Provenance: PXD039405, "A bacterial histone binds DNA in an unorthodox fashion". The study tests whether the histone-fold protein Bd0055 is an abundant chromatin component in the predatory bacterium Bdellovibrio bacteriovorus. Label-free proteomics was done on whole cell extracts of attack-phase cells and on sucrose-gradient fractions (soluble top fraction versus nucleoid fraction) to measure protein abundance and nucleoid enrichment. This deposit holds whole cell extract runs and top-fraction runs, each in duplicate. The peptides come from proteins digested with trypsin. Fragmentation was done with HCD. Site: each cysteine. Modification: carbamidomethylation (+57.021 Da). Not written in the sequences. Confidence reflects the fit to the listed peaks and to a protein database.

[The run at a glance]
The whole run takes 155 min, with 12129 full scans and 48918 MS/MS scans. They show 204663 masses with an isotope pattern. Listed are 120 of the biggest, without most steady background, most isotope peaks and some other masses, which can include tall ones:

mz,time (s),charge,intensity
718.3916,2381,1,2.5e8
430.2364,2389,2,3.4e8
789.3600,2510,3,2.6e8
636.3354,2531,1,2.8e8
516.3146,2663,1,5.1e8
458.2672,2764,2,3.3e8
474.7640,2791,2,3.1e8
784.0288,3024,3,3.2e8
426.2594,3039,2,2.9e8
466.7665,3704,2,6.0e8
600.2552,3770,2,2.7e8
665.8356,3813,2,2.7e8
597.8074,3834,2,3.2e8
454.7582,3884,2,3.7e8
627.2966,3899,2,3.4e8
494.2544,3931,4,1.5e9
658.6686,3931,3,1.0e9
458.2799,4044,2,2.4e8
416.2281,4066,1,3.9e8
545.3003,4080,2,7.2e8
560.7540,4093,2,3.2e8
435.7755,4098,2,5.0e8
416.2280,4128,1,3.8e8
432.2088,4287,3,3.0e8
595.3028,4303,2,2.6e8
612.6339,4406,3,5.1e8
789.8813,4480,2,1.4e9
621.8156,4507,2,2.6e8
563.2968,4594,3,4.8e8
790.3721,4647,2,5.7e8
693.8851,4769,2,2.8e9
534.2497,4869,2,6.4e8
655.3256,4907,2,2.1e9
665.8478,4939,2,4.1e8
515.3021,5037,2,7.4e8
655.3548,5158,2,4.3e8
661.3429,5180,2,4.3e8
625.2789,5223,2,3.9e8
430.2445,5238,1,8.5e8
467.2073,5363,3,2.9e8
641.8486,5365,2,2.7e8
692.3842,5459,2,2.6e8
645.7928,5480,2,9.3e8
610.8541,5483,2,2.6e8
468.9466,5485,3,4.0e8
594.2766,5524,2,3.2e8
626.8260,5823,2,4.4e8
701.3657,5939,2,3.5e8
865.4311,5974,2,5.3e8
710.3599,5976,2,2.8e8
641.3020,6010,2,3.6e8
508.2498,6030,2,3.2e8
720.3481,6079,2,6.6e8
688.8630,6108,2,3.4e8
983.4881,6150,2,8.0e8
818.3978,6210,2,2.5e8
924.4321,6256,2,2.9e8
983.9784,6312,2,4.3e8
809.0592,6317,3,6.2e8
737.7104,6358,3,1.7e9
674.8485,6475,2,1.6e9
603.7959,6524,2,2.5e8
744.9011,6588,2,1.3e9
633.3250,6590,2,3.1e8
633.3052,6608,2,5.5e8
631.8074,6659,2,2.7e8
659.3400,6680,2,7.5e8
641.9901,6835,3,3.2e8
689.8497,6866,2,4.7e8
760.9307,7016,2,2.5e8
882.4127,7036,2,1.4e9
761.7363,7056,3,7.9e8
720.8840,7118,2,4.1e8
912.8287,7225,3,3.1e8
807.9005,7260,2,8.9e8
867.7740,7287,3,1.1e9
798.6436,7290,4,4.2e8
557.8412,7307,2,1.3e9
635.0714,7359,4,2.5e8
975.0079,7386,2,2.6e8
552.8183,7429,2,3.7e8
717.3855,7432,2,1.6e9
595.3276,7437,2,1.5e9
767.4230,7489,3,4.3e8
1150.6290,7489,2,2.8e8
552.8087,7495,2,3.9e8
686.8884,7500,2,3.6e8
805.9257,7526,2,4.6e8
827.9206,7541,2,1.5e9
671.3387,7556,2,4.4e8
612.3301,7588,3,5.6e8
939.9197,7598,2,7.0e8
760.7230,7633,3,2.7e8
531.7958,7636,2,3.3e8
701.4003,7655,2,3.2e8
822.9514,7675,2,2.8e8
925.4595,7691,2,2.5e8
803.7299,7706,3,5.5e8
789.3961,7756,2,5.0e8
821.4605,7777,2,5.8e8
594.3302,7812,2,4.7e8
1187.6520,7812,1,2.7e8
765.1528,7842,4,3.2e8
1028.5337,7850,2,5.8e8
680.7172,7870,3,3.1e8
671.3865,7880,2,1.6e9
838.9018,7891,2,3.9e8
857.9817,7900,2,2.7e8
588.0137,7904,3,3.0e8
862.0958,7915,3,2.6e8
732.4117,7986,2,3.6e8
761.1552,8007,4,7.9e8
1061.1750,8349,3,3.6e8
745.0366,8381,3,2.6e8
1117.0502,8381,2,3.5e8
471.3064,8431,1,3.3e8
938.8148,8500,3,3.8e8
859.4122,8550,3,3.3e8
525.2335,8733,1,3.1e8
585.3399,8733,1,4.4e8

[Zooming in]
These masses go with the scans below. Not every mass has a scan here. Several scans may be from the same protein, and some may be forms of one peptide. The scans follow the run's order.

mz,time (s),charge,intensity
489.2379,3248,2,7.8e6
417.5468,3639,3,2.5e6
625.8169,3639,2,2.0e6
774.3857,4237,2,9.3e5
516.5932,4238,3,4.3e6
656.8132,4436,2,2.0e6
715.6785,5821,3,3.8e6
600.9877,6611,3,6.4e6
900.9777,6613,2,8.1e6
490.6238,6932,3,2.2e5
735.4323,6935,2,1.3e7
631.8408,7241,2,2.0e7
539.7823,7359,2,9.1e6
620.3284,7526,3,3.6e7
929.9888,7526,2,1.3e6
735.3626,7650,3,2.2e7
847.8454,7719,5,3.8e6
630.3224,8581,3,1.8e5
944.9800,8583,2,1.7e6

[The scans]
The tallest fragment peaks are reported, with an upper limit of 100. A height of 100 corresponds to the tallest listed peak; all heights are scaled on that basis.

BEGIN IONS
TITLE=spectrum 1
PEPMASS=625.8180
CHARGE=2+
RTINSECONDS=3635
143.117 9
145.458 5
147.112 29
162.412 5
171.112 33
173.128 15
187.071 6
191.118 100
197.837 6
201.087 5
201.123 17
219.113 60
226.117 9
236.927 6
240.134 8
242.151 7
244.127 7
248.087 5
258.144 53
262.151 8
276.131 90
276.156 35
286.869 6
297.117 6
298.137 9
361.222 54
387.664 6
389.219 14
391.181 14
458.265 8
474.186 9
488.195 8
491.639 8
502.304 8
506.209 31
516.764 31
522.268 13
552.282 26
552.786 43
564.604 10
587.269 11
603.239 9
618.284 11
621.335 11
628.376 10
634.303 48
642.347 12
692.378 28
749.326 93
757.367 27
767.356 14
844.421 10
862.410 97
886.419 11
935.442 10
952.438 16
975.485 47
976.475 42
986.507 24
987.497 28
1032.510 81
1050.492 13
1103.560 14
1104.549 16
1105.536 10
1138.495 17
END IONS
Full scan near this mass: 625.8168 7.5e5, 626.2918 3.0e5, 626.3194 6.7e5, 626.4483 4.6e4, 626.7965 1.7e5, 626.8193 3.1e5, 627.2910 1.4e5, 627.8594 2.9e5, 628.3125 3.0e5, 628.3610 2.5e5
Assignments:
- 147.112: y1 +K
- 276.156: y2 +E
- 391.181: y3 +D
- 506.209: y4 +D
- 634.303: y5 +K
- 749.326: y6 +D
- 862.410: y7 +I
- 1032.510: y9 +GL
- 516.764: y9^2
- 1103.560: y10 +A
- 552.282: y10^2
- 219.113: b2 +FA
- 276.131: b3 +G
- 389.219: b4 +L
- 502.304: b5 +I
- 975.485: b9
- 258.144: y2-18
- 488.195: y4-18
- 844.421: y7-18
- 191.118: a2
- 361.222: a4
- 143.117: int GL-28
- 171.112: int GL
- 242.151: int AGL
- 244.127: int DK
- 474.186: int DKDD
Shortlist:
1. FAGLIDKDDEK (99%)
From: Nitrogen assimilation regulatory protein NtrX (ntrX, Q6MIW1)
Probably mixed in: VTDDQAVM(+15.99)LSR (2+), giving b2 201.123, y2 262.151, y4 522.268, y5 621.335, y6 692.378, y9 1050.492

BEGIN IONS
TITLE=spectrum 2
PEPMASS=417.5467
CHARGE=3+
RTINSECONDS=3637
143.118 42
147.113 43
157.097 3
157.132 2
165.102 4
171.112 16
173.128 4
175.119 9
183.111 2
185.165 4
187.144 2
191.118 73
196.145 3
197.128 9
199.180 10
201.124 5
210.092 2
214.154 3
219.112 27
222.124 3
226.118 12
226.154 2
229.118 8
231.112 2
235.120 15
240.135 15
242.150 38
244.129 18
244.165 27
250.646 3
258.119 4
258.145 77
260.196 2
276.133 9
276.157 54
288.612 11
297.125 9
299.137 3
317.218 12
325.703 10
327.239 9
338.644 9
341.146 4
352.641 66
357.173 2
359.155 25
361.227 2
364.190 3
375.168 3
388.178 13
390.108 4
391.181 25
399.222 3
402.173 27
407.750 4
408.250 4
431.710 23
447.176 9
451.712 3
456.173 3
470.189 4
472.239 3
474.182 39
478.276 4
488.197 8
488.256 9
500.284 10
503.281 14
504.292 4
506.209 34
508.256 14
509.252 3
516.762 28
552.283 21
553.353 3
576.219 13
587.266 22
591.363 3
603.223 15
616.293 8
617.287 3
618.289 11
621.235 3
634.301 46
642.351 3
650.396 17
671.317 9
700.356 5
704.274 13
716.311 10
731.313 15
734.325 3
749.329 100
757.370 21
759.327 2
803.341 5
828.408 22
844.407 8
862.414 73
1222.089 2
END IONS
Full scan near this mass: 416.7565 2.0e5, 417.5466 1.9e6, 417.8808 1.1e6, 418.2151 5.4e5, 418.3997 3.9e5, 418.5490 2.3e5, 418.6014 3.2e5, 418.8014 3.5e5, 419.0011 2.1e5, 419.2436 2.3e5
The same neutral mass as scan 1, in a different charge state and at about the same time. Recurring here: that scan's y2, y3, y4, y5, y6, y7, y9^2 and y10^2.
Assignments:
- 147.113: y1 +K
- 276.157: y2 +E
- 391.181: y3 +D
- 506.209: y4 +D
- 634.301: y5 +K
- 749.329: y6 +D
- 375.168: y6^2
- 862.414: y7 +I
- 431.710: y7^2
- 488.256: y8^2 +L
- 516.762: y9^2 +G
- 552.283: y10^2 +A
- 219.112: b2 +FA
- 276.133: b3 +G
- 258.145: y2-18
- 488.197: y4-18
- 616.293: y5-18
- 731.313: y6-18
- 844.407: y7-18
- 191.118: a2
- 143.118: int GL-28
- 171.112: int GL
- 201.124: int ID-28
- 229.118: int ID
- 242.150: int AGL
- 244.129: int DK
- 359.155: int DKD
- 399.222: int GLID
- 472.239: int IDKD
- 474.182: int DKDD
Shortlist:
1. FAGLIDKDDEK (99%)
From: Nitrogen assimilation regulatory protein NtrX (ntrX, Q6MIW1)

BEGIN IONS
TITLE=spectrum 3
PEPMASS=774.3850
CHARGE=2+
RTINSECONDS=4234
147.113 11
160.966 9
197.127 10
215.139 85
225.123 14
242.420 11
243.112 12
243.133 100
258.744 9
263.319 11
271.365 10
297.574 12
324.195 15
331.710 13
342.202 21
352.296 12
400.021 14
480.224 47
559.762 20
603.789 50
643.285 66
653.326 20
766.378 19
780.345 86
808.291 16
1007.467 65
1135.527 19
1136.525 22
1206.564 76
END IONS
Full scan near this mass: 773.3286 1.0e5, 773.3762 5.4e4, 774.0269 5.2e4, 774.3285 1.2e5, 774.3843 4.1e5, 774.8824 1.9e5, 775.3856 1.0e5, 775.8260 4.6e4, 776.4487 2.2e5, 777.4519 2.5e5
Assignments:
- 480.224: y4
- 643.285: y5 +Y
- 780.345: y6 +H
- 1007.467: y8 +NI
- 1135.527: y9 +Q
- 1206.564: y10 +A
- 603.789: y10^2
- 653.326: y11^2 +V
- 243.133: b2 +EL
- 342.202: b3 +V
- 559.762: y9-17^2
- 225.123: b2-18
- 324.195: b3-18
- 215.139: a2
- 1136.525: y9 isotope
Shortlist:
1. ELVAQNIHYMSSR (99%)
From: Nitrogen assimilation regulatory protein NtrX (ntrX, Q6MIW1)

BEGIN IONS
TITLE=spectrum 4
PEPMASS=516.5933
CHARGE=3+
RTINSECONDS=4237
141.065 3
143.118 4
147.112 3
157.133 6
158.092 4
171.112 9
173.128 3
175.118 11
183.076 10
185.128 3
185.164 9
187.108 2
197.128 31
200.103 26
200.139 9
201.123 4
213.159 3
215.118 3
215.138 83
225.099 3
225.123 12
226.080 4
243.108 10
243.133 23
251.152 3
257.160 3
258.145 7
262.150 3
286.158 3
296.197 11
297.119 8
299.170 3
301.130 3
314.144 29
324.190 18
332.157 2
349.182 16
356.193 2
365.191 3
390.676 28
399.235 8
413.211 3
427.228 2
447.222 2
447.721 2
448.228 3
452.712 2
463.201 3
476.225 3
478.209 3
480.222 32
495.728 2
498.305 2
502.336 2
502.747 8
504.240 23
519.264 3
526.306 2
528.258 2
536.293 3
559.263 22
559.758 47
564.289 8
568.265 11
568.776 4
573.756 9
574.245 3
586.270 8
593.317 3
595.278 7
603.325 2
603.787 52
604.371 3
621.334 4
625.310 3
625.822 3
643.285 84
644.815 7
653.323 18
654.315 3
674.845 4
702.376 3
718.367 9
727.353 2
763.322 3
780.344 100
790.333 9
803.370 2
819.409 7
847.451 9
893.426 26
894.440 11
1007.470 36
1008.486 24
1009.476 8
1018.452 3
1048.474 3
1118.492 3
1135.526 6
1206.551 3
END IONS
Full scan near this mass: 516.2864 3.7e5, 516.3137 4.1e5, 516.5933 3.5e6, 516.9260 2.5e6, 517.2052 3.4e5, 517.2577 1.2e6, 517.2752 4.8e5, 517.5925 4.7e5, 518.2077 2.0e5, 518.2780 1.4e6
Same neutral mass as scan 3, at another charge and at about the same time. Shared peaks include scan 3's b2, y4, y5, y6, y8, y9, y10^2 and y11^2.
Assignments:
- 175.118: y1 +R
- 262.150: y2 +S
- 349.182: y3 +S
- 480.222: y4 +M
- 643.285: y5 +Y
- 780.344: y6 +H
- 390.676: y6^2
- 893.426: y7 +I
- 447.222: y7^2
- 1007.470: y8 +N
- 504.240: y8^2
- 1135.526: y9 +Q
- 568.265: y9^2
- 603.787: y10^2 +A
- 653.323: y11^2 +V
- 243.133: b2 +EL
- 158.092: y1-17
- 332.157: y3-17
- 463.201: y4-17
- 763.322: y6-17
- 495.728: y8-17^2
- 1118.492: y9-17
- 559.263: y9-18^2
- 559.758: y9-17^2
- 595.278: y10-17^2
- 225.123: b2-18
- 324.190: b3-18
- 215.138: a2
- 143.118: int VA-28
- 171.112: int VA
- 185.164: int LV-28
- 200.103: int AQ
- 213.159: int LV
- 243.108: int QN
- 251.152: int IH
- 299.170: int VAQ
- 301.130: int HY
- 314.144: int AQN
- 356.193: int QNI
- 365.191: int NIH
- 413.211: int VAQN
- 427.228: int AQNI
- 528.258: int NIHY
- 447.721: y7^2 isotope
Shortlist:
1. ELVAQNIHYMSSR (99%)
From: Nitrogen assimilation regulatory protein NtrX (ntrX, Q6MIW1)

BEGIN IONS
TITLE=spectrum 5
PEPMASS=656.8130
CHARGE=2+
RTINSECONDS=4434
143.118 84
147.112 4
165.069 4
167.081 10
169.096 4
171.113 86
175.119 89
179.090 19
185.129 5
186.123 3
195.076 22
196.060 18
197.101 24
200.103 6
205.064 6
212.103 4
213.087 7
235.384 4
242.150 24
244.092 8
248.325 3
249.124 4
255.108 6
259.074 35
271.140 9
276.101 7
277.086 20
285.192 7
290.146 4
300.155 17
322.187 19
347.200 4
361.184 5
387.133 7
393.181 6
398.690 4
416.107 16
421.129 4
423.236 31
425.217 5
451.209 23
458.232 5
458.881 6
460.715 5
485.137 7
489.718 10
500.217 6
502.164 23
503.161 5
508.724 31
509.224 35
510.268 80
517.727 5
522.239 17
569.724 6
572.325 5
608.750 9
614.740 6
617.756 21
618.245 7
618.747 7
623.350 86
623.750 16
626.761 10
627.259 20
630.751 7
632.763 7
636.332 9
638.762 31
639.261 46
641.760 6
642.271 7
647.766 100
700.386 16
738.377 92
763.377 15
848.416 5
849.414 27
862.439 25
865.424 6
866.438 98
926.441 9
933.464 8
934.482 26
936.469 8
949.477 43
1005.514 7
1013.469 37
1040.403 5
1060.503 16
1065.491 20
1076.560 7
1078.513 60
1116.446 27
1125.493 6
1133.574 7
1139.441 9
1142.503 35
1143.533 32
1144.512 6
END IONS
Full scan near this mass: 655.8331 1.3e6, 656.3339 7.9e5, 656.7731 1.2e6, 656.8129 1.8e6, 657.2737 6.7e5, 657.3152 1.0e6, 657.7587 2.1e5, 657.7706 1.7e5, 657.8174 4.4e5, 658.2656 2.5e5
Assignments:
- 175.119: y1 +R
- 322.187: y2 +F
- 423.236: y3 +T
- 510.268: y4 +S
- 623.350: y5 +L
- 738.377: y6 +D
- 866.438: y7 +Q
- 1013.469: y8 +M(+15.99)
- 171.113: b2 +AV
- 300.155: b3 +E
- 849.414: y7-17
- 949.477: y8-64
- 1078.513: y9-64
- 1125.493: y9-17
- 143.118: a2
- 244.092: int QD
- 249.124: int TF
- 259.074: int EM(+15.99)-18
- 276.101: int M(+15.99)Q
- 277.086: int EM(+15.99)
Shortlist:
1. AVEM(+15.99)QDLSTFR (99%)
From: Nitrogen assimilation regulatory protein NtrX (ntrX, Q6MIW1)

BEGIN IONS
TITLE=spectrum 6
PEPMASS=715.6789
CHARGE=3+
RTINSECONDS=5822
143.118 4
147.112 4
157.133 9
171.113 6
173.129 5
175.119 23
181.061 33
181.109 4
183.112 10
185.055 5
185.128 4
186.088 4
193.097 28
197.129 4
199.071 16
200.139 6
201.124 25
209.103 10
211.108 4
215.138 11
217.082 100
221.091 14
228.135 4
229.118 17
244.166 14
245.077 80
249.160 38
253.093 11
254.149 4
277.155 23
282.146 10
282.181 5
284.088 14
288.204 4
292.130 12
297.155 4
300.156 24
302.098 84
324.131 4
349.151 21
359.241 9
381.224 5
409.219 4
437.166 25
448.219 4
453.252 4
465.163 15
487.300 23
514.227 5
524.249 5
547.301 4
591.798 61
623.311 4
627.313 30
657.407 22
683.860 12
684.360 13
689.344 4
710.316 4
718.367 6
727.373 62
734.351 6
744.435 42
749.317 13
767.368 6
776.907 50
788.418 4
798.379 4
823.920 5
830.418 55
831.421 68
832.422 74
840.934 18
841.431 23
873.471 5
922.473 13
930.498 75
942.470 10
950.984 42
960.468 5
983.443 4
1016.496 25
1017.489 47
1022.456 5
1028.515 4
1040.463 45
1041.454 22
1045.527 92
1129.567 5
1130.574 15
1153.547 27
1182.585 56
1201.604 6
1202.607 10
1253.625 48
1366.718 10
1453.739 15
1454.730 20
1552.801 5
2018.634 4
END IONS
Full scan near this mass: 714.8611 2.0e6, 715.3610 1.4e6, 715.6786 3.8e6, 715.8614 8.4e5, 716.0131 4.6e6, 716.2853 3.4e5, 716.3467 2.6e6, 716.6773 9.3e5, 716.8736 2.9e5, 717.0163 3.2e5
Assignments:
- 175.119: y1 +R
- 288.204: y2 +I
- 359.241: y3 +A
- 487.300: y4 +Q
- 657.407: y6 +GI
- 744.435: y7 +S
- 873.471: y8 +E
- 930.498: y9 +G
- 1045.527: y10 +D
- 1182.585: y11 +H
- 591.798: y11^2
- 1253.625: y12 +A
- 627.313: y12^2
- 1366.718: y13 +L
- 683.860: y13^2
- 1453.739: y14 +S
- 727.373: y14^2
- 1552.801: y15 +V
- 776.907: y15^2
- 840.934: y16^2 +Q
- 922.473: y17^2 +Y
- 950.984: y18^2 +G
- 245.077: b2 +DE
- 302.098: b3 +G
- 465.163: b4 +Y
- 1028.515: y10-17
- 718.367: y14-18^2
- 832.422: y16-17^2
- 942.470: y18-17^2
- 284.088: b3-18
- 217.082: a2
- 437.166: a4
- 143.118: int GI-28
- 157.133: int LA-28
- 171.113: int GI
- 173.129: int SL-28
- 181.109: int AH-28
- 183.112: int SL-18
- 185.128: int LA
- 193.097: int GY-28
- 200.139: int QV-28
- 201.124: int SL
- 209.103: int AH
- 221.091: int GY
- 228.135: int QV
- 253.093: int HD
- 292.130: int YQ
- 324.131: int AHD
- 349.151: int GYQ
- 409.219: int SLAH
- 448.219: int GYQV
- 684.360: y13^2 isotope
- 841.431: y16^2 isotope
- 1454.730: y14 isotope
Shortlist:
1. DEGYQVSLAHDGESGIQAIR (99%)
From: Nitrogen assimilation regulatory protein NtrX (ntrX, Q6MIW1)
Probably mixed in: EVALGEPGELVCR (2+), giving b2 229.118, b3 300.156, y4 547.301, y7 830.418, y10 1129.567

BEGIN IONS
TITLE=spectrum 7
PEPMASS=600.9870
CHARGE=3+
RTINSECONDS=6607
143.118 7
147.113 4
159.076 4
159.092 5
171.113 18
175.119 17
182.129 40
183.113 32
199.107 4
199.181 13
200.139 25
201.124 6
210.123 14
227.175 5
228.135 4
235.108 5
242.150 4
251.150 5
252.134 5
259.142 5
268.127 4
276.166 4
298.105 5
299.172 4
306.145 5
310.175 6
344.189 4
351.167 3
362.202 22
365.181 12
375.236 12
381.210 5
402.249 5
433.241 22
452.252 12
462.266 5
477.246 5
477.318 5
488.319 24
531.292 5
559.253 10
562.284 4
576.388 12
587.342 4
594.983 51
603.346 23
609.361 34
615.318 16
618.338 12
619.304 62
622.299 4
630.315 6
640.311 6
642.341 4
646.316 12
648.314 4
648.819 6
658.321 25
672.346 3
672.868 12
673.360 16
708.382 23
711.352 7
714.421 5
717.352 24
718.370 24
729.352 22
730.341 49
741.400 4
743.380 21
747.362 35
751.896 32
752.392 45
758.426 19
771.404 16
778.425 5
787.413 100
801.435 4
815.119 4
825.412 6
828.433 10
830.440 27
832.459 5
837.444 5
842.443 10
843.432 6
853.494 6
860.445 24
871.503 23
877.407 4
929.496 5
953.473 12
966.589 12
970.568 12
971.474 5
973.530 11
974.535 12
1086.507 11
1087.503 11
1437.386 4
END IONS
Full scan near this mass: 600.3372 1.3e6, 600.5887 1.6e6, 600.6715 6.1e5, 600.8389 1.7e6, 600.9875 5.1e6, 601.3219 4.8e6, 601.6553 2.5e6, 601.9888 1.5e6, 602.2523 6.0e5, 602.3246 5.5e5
Assignments:
- 147.113: y1 +K
- 362.202: y4 +GTG
- 433.241: y5 +A
- 562.284: y6 +E
- 619.304: y7 +G
- 747.362: y8 +Q
- 860.445: y9 +I
- 973.530: y10 +L
- 673.360: y13^2 +SWV
- 171.113: b2 +VA
- 729.352: b7
- 828.433: b8 +V
- 344.189: y4-18
- 730.341: y8-17
- 365.181: y8-18^2
- 842.443: y9-18
- 711.352: b7-18
- 143.118: a2
- 594.983: precursor-18^3
- 299.172: int IQG
- 559.253: int PTSSW
- 658.321: int PTSSWV
- 159.092: immonium W
- 974.535: y10 isotope
Shortlist:
1. VAPTSSWVLIQGEAGTGK (99%)
From: Nitrogen assimilation regulatory protein NtrX (ntrX, Q6MIW1)
Probably mixed in: LILHVGPVHPPGPIQEVYAAYK (4+), giving b2 227.175, y2 310.175, y3 381.210, y4 452.252, b4 477.318, b5 576.388, y5 615.318, b9 966.589

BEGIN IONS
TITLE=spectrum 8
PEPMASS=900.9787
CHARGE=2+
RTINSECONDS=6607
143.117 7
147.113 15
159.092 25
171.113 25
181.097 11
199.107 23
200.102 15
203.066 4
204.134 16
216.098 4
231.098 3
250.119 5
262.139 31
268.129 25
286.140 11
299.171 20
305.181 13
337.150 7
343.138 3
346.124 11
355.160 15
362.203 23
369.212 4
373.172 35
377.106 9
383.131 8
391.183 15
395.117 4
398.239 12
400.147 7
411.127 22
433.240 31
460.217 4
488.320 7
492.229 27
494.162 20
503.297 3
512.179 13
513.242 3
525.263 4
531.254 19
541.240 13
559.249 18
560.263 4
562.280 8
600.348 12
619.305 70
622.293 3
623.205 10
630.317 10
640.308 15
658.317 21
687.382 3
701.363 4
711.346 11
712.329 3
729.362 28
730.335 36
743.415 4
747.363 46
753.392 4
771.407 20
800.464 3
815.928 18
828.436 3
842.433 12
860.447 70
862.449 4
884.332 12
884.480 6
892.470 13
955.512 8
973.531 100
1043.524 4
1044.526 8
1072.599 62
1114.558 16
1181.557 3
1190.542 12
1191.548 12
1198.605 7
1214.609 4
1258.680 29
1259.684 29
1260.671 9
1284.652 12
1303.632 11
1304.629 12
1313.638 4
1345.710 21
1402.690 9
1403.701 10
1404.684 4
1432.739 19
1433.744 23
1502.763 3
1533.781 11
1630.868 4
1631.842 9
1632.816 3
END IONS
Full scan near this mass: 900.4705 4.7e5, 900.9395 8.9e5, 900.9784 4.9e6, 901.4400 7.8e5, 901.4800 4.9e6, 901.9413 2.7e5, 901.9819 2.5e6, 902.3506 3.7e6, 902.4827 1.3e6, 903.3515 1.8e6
The same neutral mass as scan 7, at another charge and at about the same time. Recurring here: scan 7's y1, y4, y5, y6, y7, y8, y9 and y10.
Assignments:
- 147.113: y1 +K
- 204.134: y2 +G
- 305.181: y3 +T
- 362.203: y4 +G
- 433.240: y5 +A
- 562.280: y6 +E
- 619.305: y7 +G
- 747.363: y8 +Q
- 860.447: y9 +I
- 973.531: y10 +L
- 1072.599: y11 +V
- 1258.680: y12 +W
- 1345.710: y13 +S
- 1432.739: y14 +S
- 1533.781: y15 +T
- 815.928: y16^2 +P
- 171.113: b2 +VA
- 369.212: b4 +PT
- 729.362: b7 +SSW
- 730.335: y8-17
- 842.433: y9-18
- 955.512: y10-18
- 525.263: b6-18
- 711.346: b7-18
- 143.117: a2
- 701.363: a7
- 892.470: precursor-17^2
- 181.097: int PT-18
- 199.107: int PT
- 216.098: int GTG
- 268.129: int PTS-18
- 286.140: int PTS
- 299.171: int IQG
- 373.172: int PTSS
- 460.217: int SSWV
- 559.249: int PTSSW
- 658.317: int PTSSWV
- 159.092: immonium W
- 1259.684: y12 isotope
- 1433.744: y14 isotope
Shortlist:
1. VAPTSSWVLIQGEAGTGK (99%)
From: Nitrogen assimilation regulatory protein NtrX (ntrX, Q6MIW1)

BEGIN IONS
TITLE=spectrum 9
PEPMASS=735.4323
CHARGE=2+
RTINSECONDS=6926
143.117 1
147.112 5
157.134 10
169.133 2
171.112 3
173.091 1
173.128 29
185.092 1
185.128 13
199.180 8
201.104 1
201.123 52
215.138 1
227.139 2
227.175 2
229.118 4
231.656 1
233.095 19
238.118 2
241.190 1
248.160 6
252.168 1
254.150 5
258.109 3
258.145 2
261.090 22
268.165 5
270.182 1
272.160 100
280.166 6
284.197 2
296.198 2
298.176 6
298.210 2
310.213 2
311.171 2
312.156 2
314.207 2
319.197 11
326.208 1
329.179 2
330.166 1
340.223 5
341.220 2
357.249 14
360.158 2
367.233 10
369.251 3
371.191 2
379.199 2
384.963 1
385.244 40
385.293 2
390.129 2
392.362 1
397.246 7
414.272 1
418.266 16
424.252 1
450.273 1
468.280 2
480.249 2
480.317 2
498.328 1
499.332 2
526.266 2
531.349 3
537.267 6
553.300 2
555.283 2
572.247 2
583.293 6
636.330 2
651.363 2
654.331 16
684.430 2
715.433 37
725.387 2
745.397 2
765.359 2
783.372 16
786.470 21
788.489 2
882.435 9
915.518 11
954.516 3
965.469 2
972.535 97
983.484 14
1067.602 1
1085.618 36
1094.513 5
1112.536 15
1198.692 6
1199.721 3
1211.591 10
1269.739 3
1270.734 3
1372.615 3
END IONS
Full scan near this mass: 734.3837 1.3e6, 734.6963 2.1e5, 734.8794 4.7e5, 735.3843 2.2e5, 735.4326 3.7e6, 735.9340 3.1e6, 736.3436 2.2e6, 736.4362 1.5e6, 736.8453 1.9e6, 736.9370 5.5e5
Assignments:
- 147.112: y1 +K
- 248.160: y2 +T
- 319.197: y3 +A
- 418.266: y4 +V
- 531.349: y5 +I
- 715.433: y7 +PS
- 786.470: y8 +A
- 915.518: y9 +E
- 972.535: y10 +G
- 1085.618: y11 +I
- 1198.692: y12 +L
- 1269.739: y13 +A
- 201.123: b2 +SI
- 272.160: b3 +A
- 385.244: b4 +L
- 498.328: b5 +I
- 954.516: y10-18
- 1067.602: y11-18
- 254.150: b3-18
- 367.233: b4-18
- 480.317: b5-18
- 173.128: a2
- 357.249: a4
- 143.117: int IG-28
- 157.134: int IA-28
- 171.112: int IG
- 173.091: int AT
- 185.092: int PS
- 185.128: int IA
- 199.180: int LI-28
- 227.175: int LI
- 258.109: int GEA
- 280.166: int PSI-18
- 284.197: int LIG
- 298.176: int PSI
- 298.210: int IAL
- 371.191: int IGEA
- 397.246: int PSIV
- 468.280: int PSIVA
- 1270.734: y13 isotope
Shortlist:
1. SIALIGEAPSIVATK (99%)
From: Nitrogen assimilation regulatory protein NtrX (ntrX, Q6MIW1)

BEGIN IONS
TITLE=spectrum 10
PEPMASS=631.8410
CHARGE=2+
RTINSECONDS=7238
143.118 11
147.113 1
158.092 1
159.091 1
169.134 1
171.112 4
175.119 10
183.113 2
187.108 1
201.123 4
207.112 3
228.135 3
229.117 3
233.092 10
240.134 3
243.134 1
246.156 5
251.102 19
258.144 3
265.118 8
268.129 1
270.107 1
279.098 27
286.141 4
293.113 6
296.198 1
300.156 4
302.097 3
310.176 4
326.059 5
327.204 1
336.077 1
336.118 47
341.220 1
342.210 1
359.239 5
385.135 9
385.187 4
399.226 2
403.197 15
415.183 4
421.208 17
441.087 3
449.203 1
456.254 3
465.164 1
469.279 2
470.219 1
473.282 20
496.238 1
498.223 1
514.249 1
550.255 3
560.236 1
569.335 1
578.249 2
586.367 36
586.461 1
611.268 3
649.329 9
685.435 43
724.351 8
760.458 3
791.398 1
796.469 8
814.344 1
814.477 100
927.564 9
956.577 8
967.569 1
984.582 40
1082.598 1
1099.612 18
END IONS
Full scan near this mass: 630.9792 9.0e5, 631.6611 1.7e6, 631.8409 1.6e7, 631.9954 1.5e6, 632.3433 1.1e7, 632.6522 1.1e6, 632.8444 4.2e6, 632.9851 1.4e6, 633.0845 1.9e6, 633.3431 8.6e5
Assignments:
- 175.119: y1 +R
- 246.156: y2 +A
- 359.239: y3 +L
- 473.282: y4 +N
- 586.367: y5 +L
- 685.435: y6 +V
- 814.477: y7 +E
- 927.564: y8 +I
- 984.582: y9 +G
- 1099.612: y10 +D
- 279.098: b2 +YD
- 336.118: b3 +G
- 449.203: b4 +I
- 578.249: b5 +E
- 158.092: y1-17
- 342.210: y3-17
- 456.254: y4-17
- 569.335: y5-17
- 796.469: y7-18
- 399.226: y7-17^2
- 560.236: b5-18
- 251.102: a2
- 421.208: a4
- 143.118: int GI-28
- 171.112: int GI
- 201.123: int EV-28
- 228.135: int LN
- 229.117: int EV
- 243.134: int IE
- 286.141: int DGI
- 300.156: int GIE
- 327.204: int VLN
- 341.220: int LNL
- 415.183: int DGIE
Shortlist:
1. YDGIEVLNLAR (99%)
From: Nitrogen assimilation regulatory protein NtrX (ntrX, Q6MIW1)

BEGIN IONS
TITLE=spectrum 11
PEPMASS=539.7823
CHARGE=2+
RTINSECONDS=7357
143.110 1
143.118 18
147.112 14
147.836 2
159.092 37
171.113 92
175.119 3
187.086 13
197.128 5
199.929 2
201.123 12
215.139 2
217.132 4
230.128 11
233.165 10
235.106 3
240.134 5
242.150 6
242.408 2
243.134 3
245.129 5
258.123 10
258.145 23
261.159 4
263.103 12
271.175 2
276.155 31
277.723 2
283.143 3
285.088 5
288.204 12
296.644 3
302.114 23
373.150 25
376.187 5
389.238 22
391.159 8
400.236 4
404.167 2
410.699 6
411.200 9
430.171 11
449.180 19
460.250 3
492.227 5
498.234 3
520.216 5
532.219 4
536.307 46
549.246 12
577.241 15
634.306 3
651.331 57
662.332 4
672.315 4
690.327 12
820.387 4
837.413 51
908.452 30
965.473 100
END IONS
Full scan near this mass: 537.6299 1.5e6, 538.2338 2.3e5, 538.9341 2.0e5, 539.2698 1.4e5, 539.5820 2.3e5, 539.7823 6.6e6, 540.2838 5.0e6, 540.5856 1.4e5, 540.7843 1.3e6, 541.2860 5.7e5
Assignments:
- 147.112: y1 +K
- 276.155: y2 +E
- 389.238: y3 +I
- 536.307: y4 +F
- 651.331: y5 +D
- 837.413: y6 +W
- 908.452: y7 +A
- 965.473: y8 +G
- 171.113: b2 +LG
- 242.150: b3 +A
- 690.327: b6 +WDF
- 258.145: y2-18
- 634.306: y5-17
- 820.387: y6-17
- 410.699: y6-17^2
- 672.315: b6-18
- 143.118: a2
- 662.332: a6
- 215.139: int IE-28
- 230.128: int AW-28
- 233.165: int FI-28
- 235.106: int DF-28
- 243.134: int IE
- 258.123: int AW
- 261.159: int FI
- 263.103: int DF
- 302.114: int WD
- 373.150: int AWD
- 376.187: int DFI
- 430.171: int GAWD
- 449.180: int WDF
- 520.216: int AWDF
- 159.092: immonium W
Shortlist:
1. LGAWDFIEK (99%)
From: Nitrogen assimilation regulatory protein NtrX (ntrX, Q6MIW1)

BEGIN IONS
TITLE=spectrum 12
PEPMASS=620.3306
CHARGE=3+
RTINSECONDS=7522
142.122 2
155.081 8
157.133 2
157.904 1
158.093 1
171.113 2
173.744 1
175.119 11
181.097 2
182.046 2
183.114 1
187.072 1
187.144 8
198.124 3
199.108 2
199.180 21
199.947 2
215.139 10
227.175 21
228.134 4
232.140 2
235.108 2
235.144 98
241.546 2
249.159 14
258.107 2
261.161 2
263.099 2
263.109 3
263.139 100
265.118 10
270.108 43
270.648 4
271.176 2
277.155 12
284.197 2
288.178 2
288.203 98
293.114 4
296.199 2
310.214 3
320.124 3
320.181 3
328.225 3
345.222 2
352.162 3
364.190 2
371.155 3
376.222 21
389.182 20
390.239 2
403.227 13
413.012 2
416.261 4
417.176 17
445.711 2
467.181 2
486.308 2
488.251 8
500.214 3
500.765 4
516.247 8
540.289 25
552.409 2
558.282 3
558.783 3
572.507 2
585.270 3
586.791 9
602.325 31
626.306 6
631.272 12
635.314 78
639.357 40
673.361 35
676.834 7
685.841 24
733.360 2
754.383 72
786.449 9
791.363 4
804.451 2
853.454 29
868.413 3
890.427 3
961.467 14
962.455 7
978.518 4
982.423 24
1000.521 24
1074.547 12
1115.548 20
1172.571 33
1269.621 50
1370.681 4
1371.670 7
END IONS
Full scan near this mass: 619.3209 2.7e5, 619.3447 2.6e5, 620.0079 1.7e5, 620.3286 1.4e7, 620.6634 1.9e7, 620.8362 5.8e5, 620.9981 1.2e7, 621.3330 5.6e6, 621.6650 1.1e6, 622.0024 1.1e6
Assignments:
- 175.119: y1 +R
- 288.203: y2 +L
- 403.227: y3 +D
- 540.289: y4 +H
- 270.648: y4^2
- 639.357: y5 +V
- 320.181: y5^2
- 754.383: y6 +D
- 853.454: y7 +V
- 1000.521: y8 +F
- 500.765: y8^2
- 1115.548: y9 +D
- 558.282: y9^2
- 1172.571: y10 +G
- 586.791: y10^2
- 1269.621: y11 +P
- 635.314: y11^2
- 1370.681: y12 +T
- 685.841: y12^2
- 263.139: b2 +VY
- 376.222: b3 +I
- 158.093: y1-17
- 271.176: y2-17
- 626.306: y11-18^2
- 676.834: y12-18^2
- 235.144: a2
- 155.081: int PG
- 171.113: int TP-28
- 181.097: int TP-18
- 187.144: int LT-28
- 199.108: int TP
- 199.180: int IL-28
- 215.139: int LT
- 227.175: int IL
- 249.159: int YI-28
- 270.108: int PGD
- 277.155: int YI
- 310.214: int ILT-18
- 320.124: int GDF
- 328.225: int ILT
- 352.162: int DVH
- 371.155: int TPGD
- 390.239: int YIL
- 417.176: int PGDF
- 516.247: int PGDFV
- 631.272: int PGDFVD
- 558.783: y9^2 isotope
Shortlist:
1. VYILTPGDFVDVHDLR (99%)
From: Nitrogen assimilation regulatory protein NtrX (ntrX, Q6MIW1)

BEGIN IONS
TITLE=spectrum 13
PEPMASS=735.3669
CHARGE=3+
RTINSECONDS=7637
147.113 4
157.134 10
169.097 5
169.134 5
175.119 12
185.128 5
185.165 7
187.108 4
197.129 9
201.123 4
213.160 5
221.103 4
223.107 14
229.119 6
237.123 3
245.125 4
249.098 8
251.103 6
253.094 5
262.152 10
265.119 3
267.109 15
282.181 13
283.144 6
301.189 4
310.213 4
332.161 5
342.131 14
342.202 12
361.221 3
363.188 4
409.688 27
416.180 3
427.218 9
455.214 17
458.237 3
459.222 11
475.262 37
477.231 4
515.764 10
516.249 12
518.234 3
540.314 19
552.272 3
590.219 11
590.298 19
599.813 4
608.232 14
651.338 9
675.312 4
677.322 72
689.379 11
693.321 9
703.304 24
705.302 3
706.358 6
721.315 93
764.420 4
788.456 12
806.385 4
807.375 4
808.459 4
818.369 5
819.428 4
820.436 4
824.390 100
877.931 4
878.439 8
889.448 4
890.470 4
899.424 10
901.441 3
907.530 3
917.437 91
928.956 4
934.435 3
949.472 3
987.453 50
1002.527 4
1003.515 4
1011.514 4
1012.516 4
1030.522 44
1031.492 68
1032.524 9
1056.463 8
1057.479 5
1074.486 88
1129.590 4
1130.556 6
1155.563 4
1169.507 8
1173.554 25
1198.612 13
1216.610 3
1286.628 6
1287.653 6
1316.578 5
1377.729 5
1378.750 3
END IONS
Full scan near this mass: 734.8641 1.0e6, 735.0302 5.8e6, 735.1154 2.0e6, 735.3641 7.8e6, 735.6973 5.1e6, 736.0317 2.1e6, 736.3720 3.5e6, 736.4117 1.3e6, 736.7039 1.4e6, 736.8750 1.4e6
Assignments:
- 175.119: y1 +R
- 262.152: y2 +S
- 361.221: y3 +V
- 475.262: y4 +N
- 677.322: y6 +SD
- 824.390: y7 +F
- 987.453: y8 +Y
- 1074.486: y9 +S
- 1173.554: y10 +V
- 1286.628: y11 +L
- 267.109: b2 +EH
- 608.232: b5 +PED
- 721.315: b6 +I
- 818.369: b7 +P
- 409.688: b7^2
- 917.437: b8 +V
- 459.222: b8^2
- 1030.522: b9 +L
- 515.764: b9^2
- 1129.590: b10 +V
- 245.125: y2-17
- 458.237: y4-17
- 806.385: y7-18
- 249.098: b2-18
- 590.219: b5-18
- 703.304: b6-18
- 899.424: b8-18
- 1012.516: b9-18
- 1198.612: b11-18
- 599.813: b11-18^2
- 693.321: a6
- 889.448: a8
- 1002.527: a9
- 169.097: int VS-18
- 169.134: int PV-28
- 185.165: int VL-28
- 187.108: int VS
- 197.129: int PV
- 201.123: int DI-28
- 213.160: int VL
- 223.107: int SY-28
- 229.119: int DI
- 251.103: int SY
- 310.213: int IPV
- 342.131: int PED
- 416.180: int SDNV
- 455.214: int PEDI
- 651.338: int PEDIPV
Shortlist:
1. EHPEDIPVLVSYFSDNVSR with an M+1 precursor (90%)
From: Nitrogen assimilation regulatory protein NtrX (ntrX, Q6MIW1)

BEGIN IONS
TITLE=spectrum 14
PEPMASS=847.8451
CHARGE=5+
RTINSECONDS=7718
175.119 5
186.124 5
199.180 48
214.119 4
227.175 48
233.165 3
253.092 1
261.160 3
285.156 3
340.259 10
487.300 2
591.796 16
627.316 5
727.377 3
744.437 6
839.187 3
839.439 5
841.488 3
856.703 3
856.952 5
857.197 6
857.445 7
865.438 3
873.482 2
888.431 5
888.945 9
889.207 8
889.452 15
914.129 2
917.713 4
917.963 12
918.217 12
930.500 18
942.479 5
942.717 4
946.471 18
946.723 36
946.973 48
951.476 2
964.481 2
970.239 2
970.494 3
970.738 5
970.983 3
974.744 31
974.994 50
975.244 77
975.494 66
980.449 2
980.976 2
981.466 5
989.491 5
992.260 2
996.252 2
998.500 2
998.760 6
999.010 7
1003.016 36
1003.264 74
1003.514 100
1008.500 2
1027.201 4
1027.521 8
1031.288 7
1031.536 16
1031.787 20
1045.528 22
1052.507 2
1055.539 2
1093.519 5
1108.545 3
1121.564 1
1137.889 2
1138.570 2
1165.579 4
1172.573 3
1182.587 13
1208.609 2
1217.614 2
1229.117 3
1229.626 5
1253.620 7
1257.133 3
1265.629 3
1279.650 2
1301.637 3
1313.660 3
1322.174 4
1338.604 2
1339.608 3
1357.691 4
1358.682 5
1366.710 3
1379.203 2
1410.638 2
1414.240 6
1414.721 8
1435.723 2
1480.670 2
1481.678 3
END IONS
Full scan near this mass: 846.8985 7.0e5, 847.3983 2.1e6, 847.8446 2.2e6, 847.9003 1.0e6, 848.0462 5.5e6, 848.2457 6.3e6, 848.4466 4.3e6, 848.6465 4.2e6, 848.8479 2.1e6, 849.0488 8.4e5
Compared with scan 6, the neutral mass is about 2090.17 Da heavier. Recurring here: that scan's y9, y10, y11, y11^2, y12, y12^2, y13 and y14^2.
Assignments:
- 175.119: y1 +R
- 487.300: y4 +QAI
- 744.437: y7 +SGI
- 873.482: y8 +E
- 930.500: y9 +G
- 1045.528: y10 +D
- 1182.587: y11 +H
- 591.796: y11^2
- 1253.620: y12 +A
- 627.316: y12^2
- 1366.710: y13 +L
- 727.377: y14^2 +S
- 227.175: b2 +IL
- 340.259: b3 +I
- 1027.521: y10-18
- 1435.723: y14-18
- 199.180: a2
Shortlist:
1. ILIIDDEAPIRDVLSASLRDEGYQVSLAHDGESGIQAIR (90%)
From: Nitrogen assimilation regulatory protein NtrX (ntrX, Q6MIW1)

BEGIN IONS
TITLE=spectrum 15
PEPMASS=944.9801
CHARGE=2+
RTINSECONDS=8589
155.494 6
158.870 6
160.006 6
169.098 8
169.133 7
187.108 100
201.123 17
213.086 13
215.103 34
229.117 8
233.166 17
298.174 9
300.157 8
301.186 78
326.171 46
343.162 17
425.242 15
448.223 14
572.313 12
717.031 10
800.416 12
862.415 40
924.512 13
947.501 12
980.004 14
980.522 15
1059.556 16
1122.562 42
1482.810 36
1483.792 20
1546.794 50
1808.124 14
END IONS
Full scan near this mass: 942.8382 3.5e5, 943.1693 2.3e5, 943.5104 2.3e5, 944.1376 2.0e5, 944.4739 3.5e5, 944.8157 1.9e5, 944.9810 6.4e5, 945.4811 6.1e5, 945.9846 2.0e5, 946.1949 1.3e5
Assignments:
- 301.186: y3 +PGK
- 448.223: y4 +M(+15.99)
- 862.415: y7 +DIW
- 1122.562: y9 +FL
- 1546.794: y13
- 215.103: b2 +DV
- 343.162: b3 +Q
- 187.108: a2
- 201.123: int DI-28
- 213.086: int PD
- 229.117: int DI
- 326.171: int PDI
- 425.242: int PDIV
Shortlist:
1. DVQPDIVFLDIWM(+15.99)PGK (90%)
From: Nitrogen assimilation regulatory protein NtrX (ntrX, Q6MIW1)

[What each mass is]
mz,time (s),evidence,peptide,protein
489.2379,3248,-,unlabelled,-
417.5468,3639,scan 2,FAGLIDKDDEK,ntrX
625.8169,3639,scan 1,FAGLIDKDDEK,ntrX
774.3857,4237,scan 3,ELVAQNIHYMSSR,ntrX
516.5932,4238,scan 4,ELVAQNIHYMSSR,ntrX
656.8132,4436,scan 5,AVEM(+15.99)QDLSTFR,ntrX
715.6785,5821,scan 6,DEGYQVSLAHDGESGIQAIR,ntrX
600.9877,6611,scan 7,VAPTSSWVLIQGEAGTGK,ntrX
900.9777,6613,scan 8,VAPTSSWVLIQGEAGTGK,ntrX
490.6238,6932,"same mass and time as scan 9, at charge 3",SIALIGEAPSIVATK,ntrX
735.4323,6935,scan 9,SIALIGEAPSIVATK,ntrX
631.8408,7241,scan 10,YDGIEVLNLAR,ntrX
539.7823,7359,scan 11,LGAWDFIEK,ntrX
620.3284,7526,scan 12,VYILTPGDFVDVHDLR,ntrX
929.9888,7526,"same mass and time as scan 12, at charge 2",VYILTPGDFVDVHDLR,ntrX
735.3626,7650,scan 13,EHPEDIPVLVSYFSDNVSR with an M+1 precursor,ntrX
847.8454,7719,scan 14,ILIIDDEAPIRDVLSASLRDEGYQVSLAHDGESGIQAIR,ntrX
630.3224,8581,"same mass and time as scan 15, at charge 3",DVQPDIVFLDIWM(+15.99)PGK,ntrX
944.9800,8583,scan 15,DVQPDIVFLDIWM(+15.99)PGK,ntrX

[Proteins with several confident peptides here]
- Scans 1, 2, 3, 4, 5, 6, 7, 8, 9, 10, 11, 12, 13, 14 and 15: 12 peptides of Nitrogen assimilation regulatory protein NtrX (ntrX, Q6MIW1). These scans cover residues 8-73, 99-107, 141-155, 161-191, 317-335 and 371-408 of its 457 residues.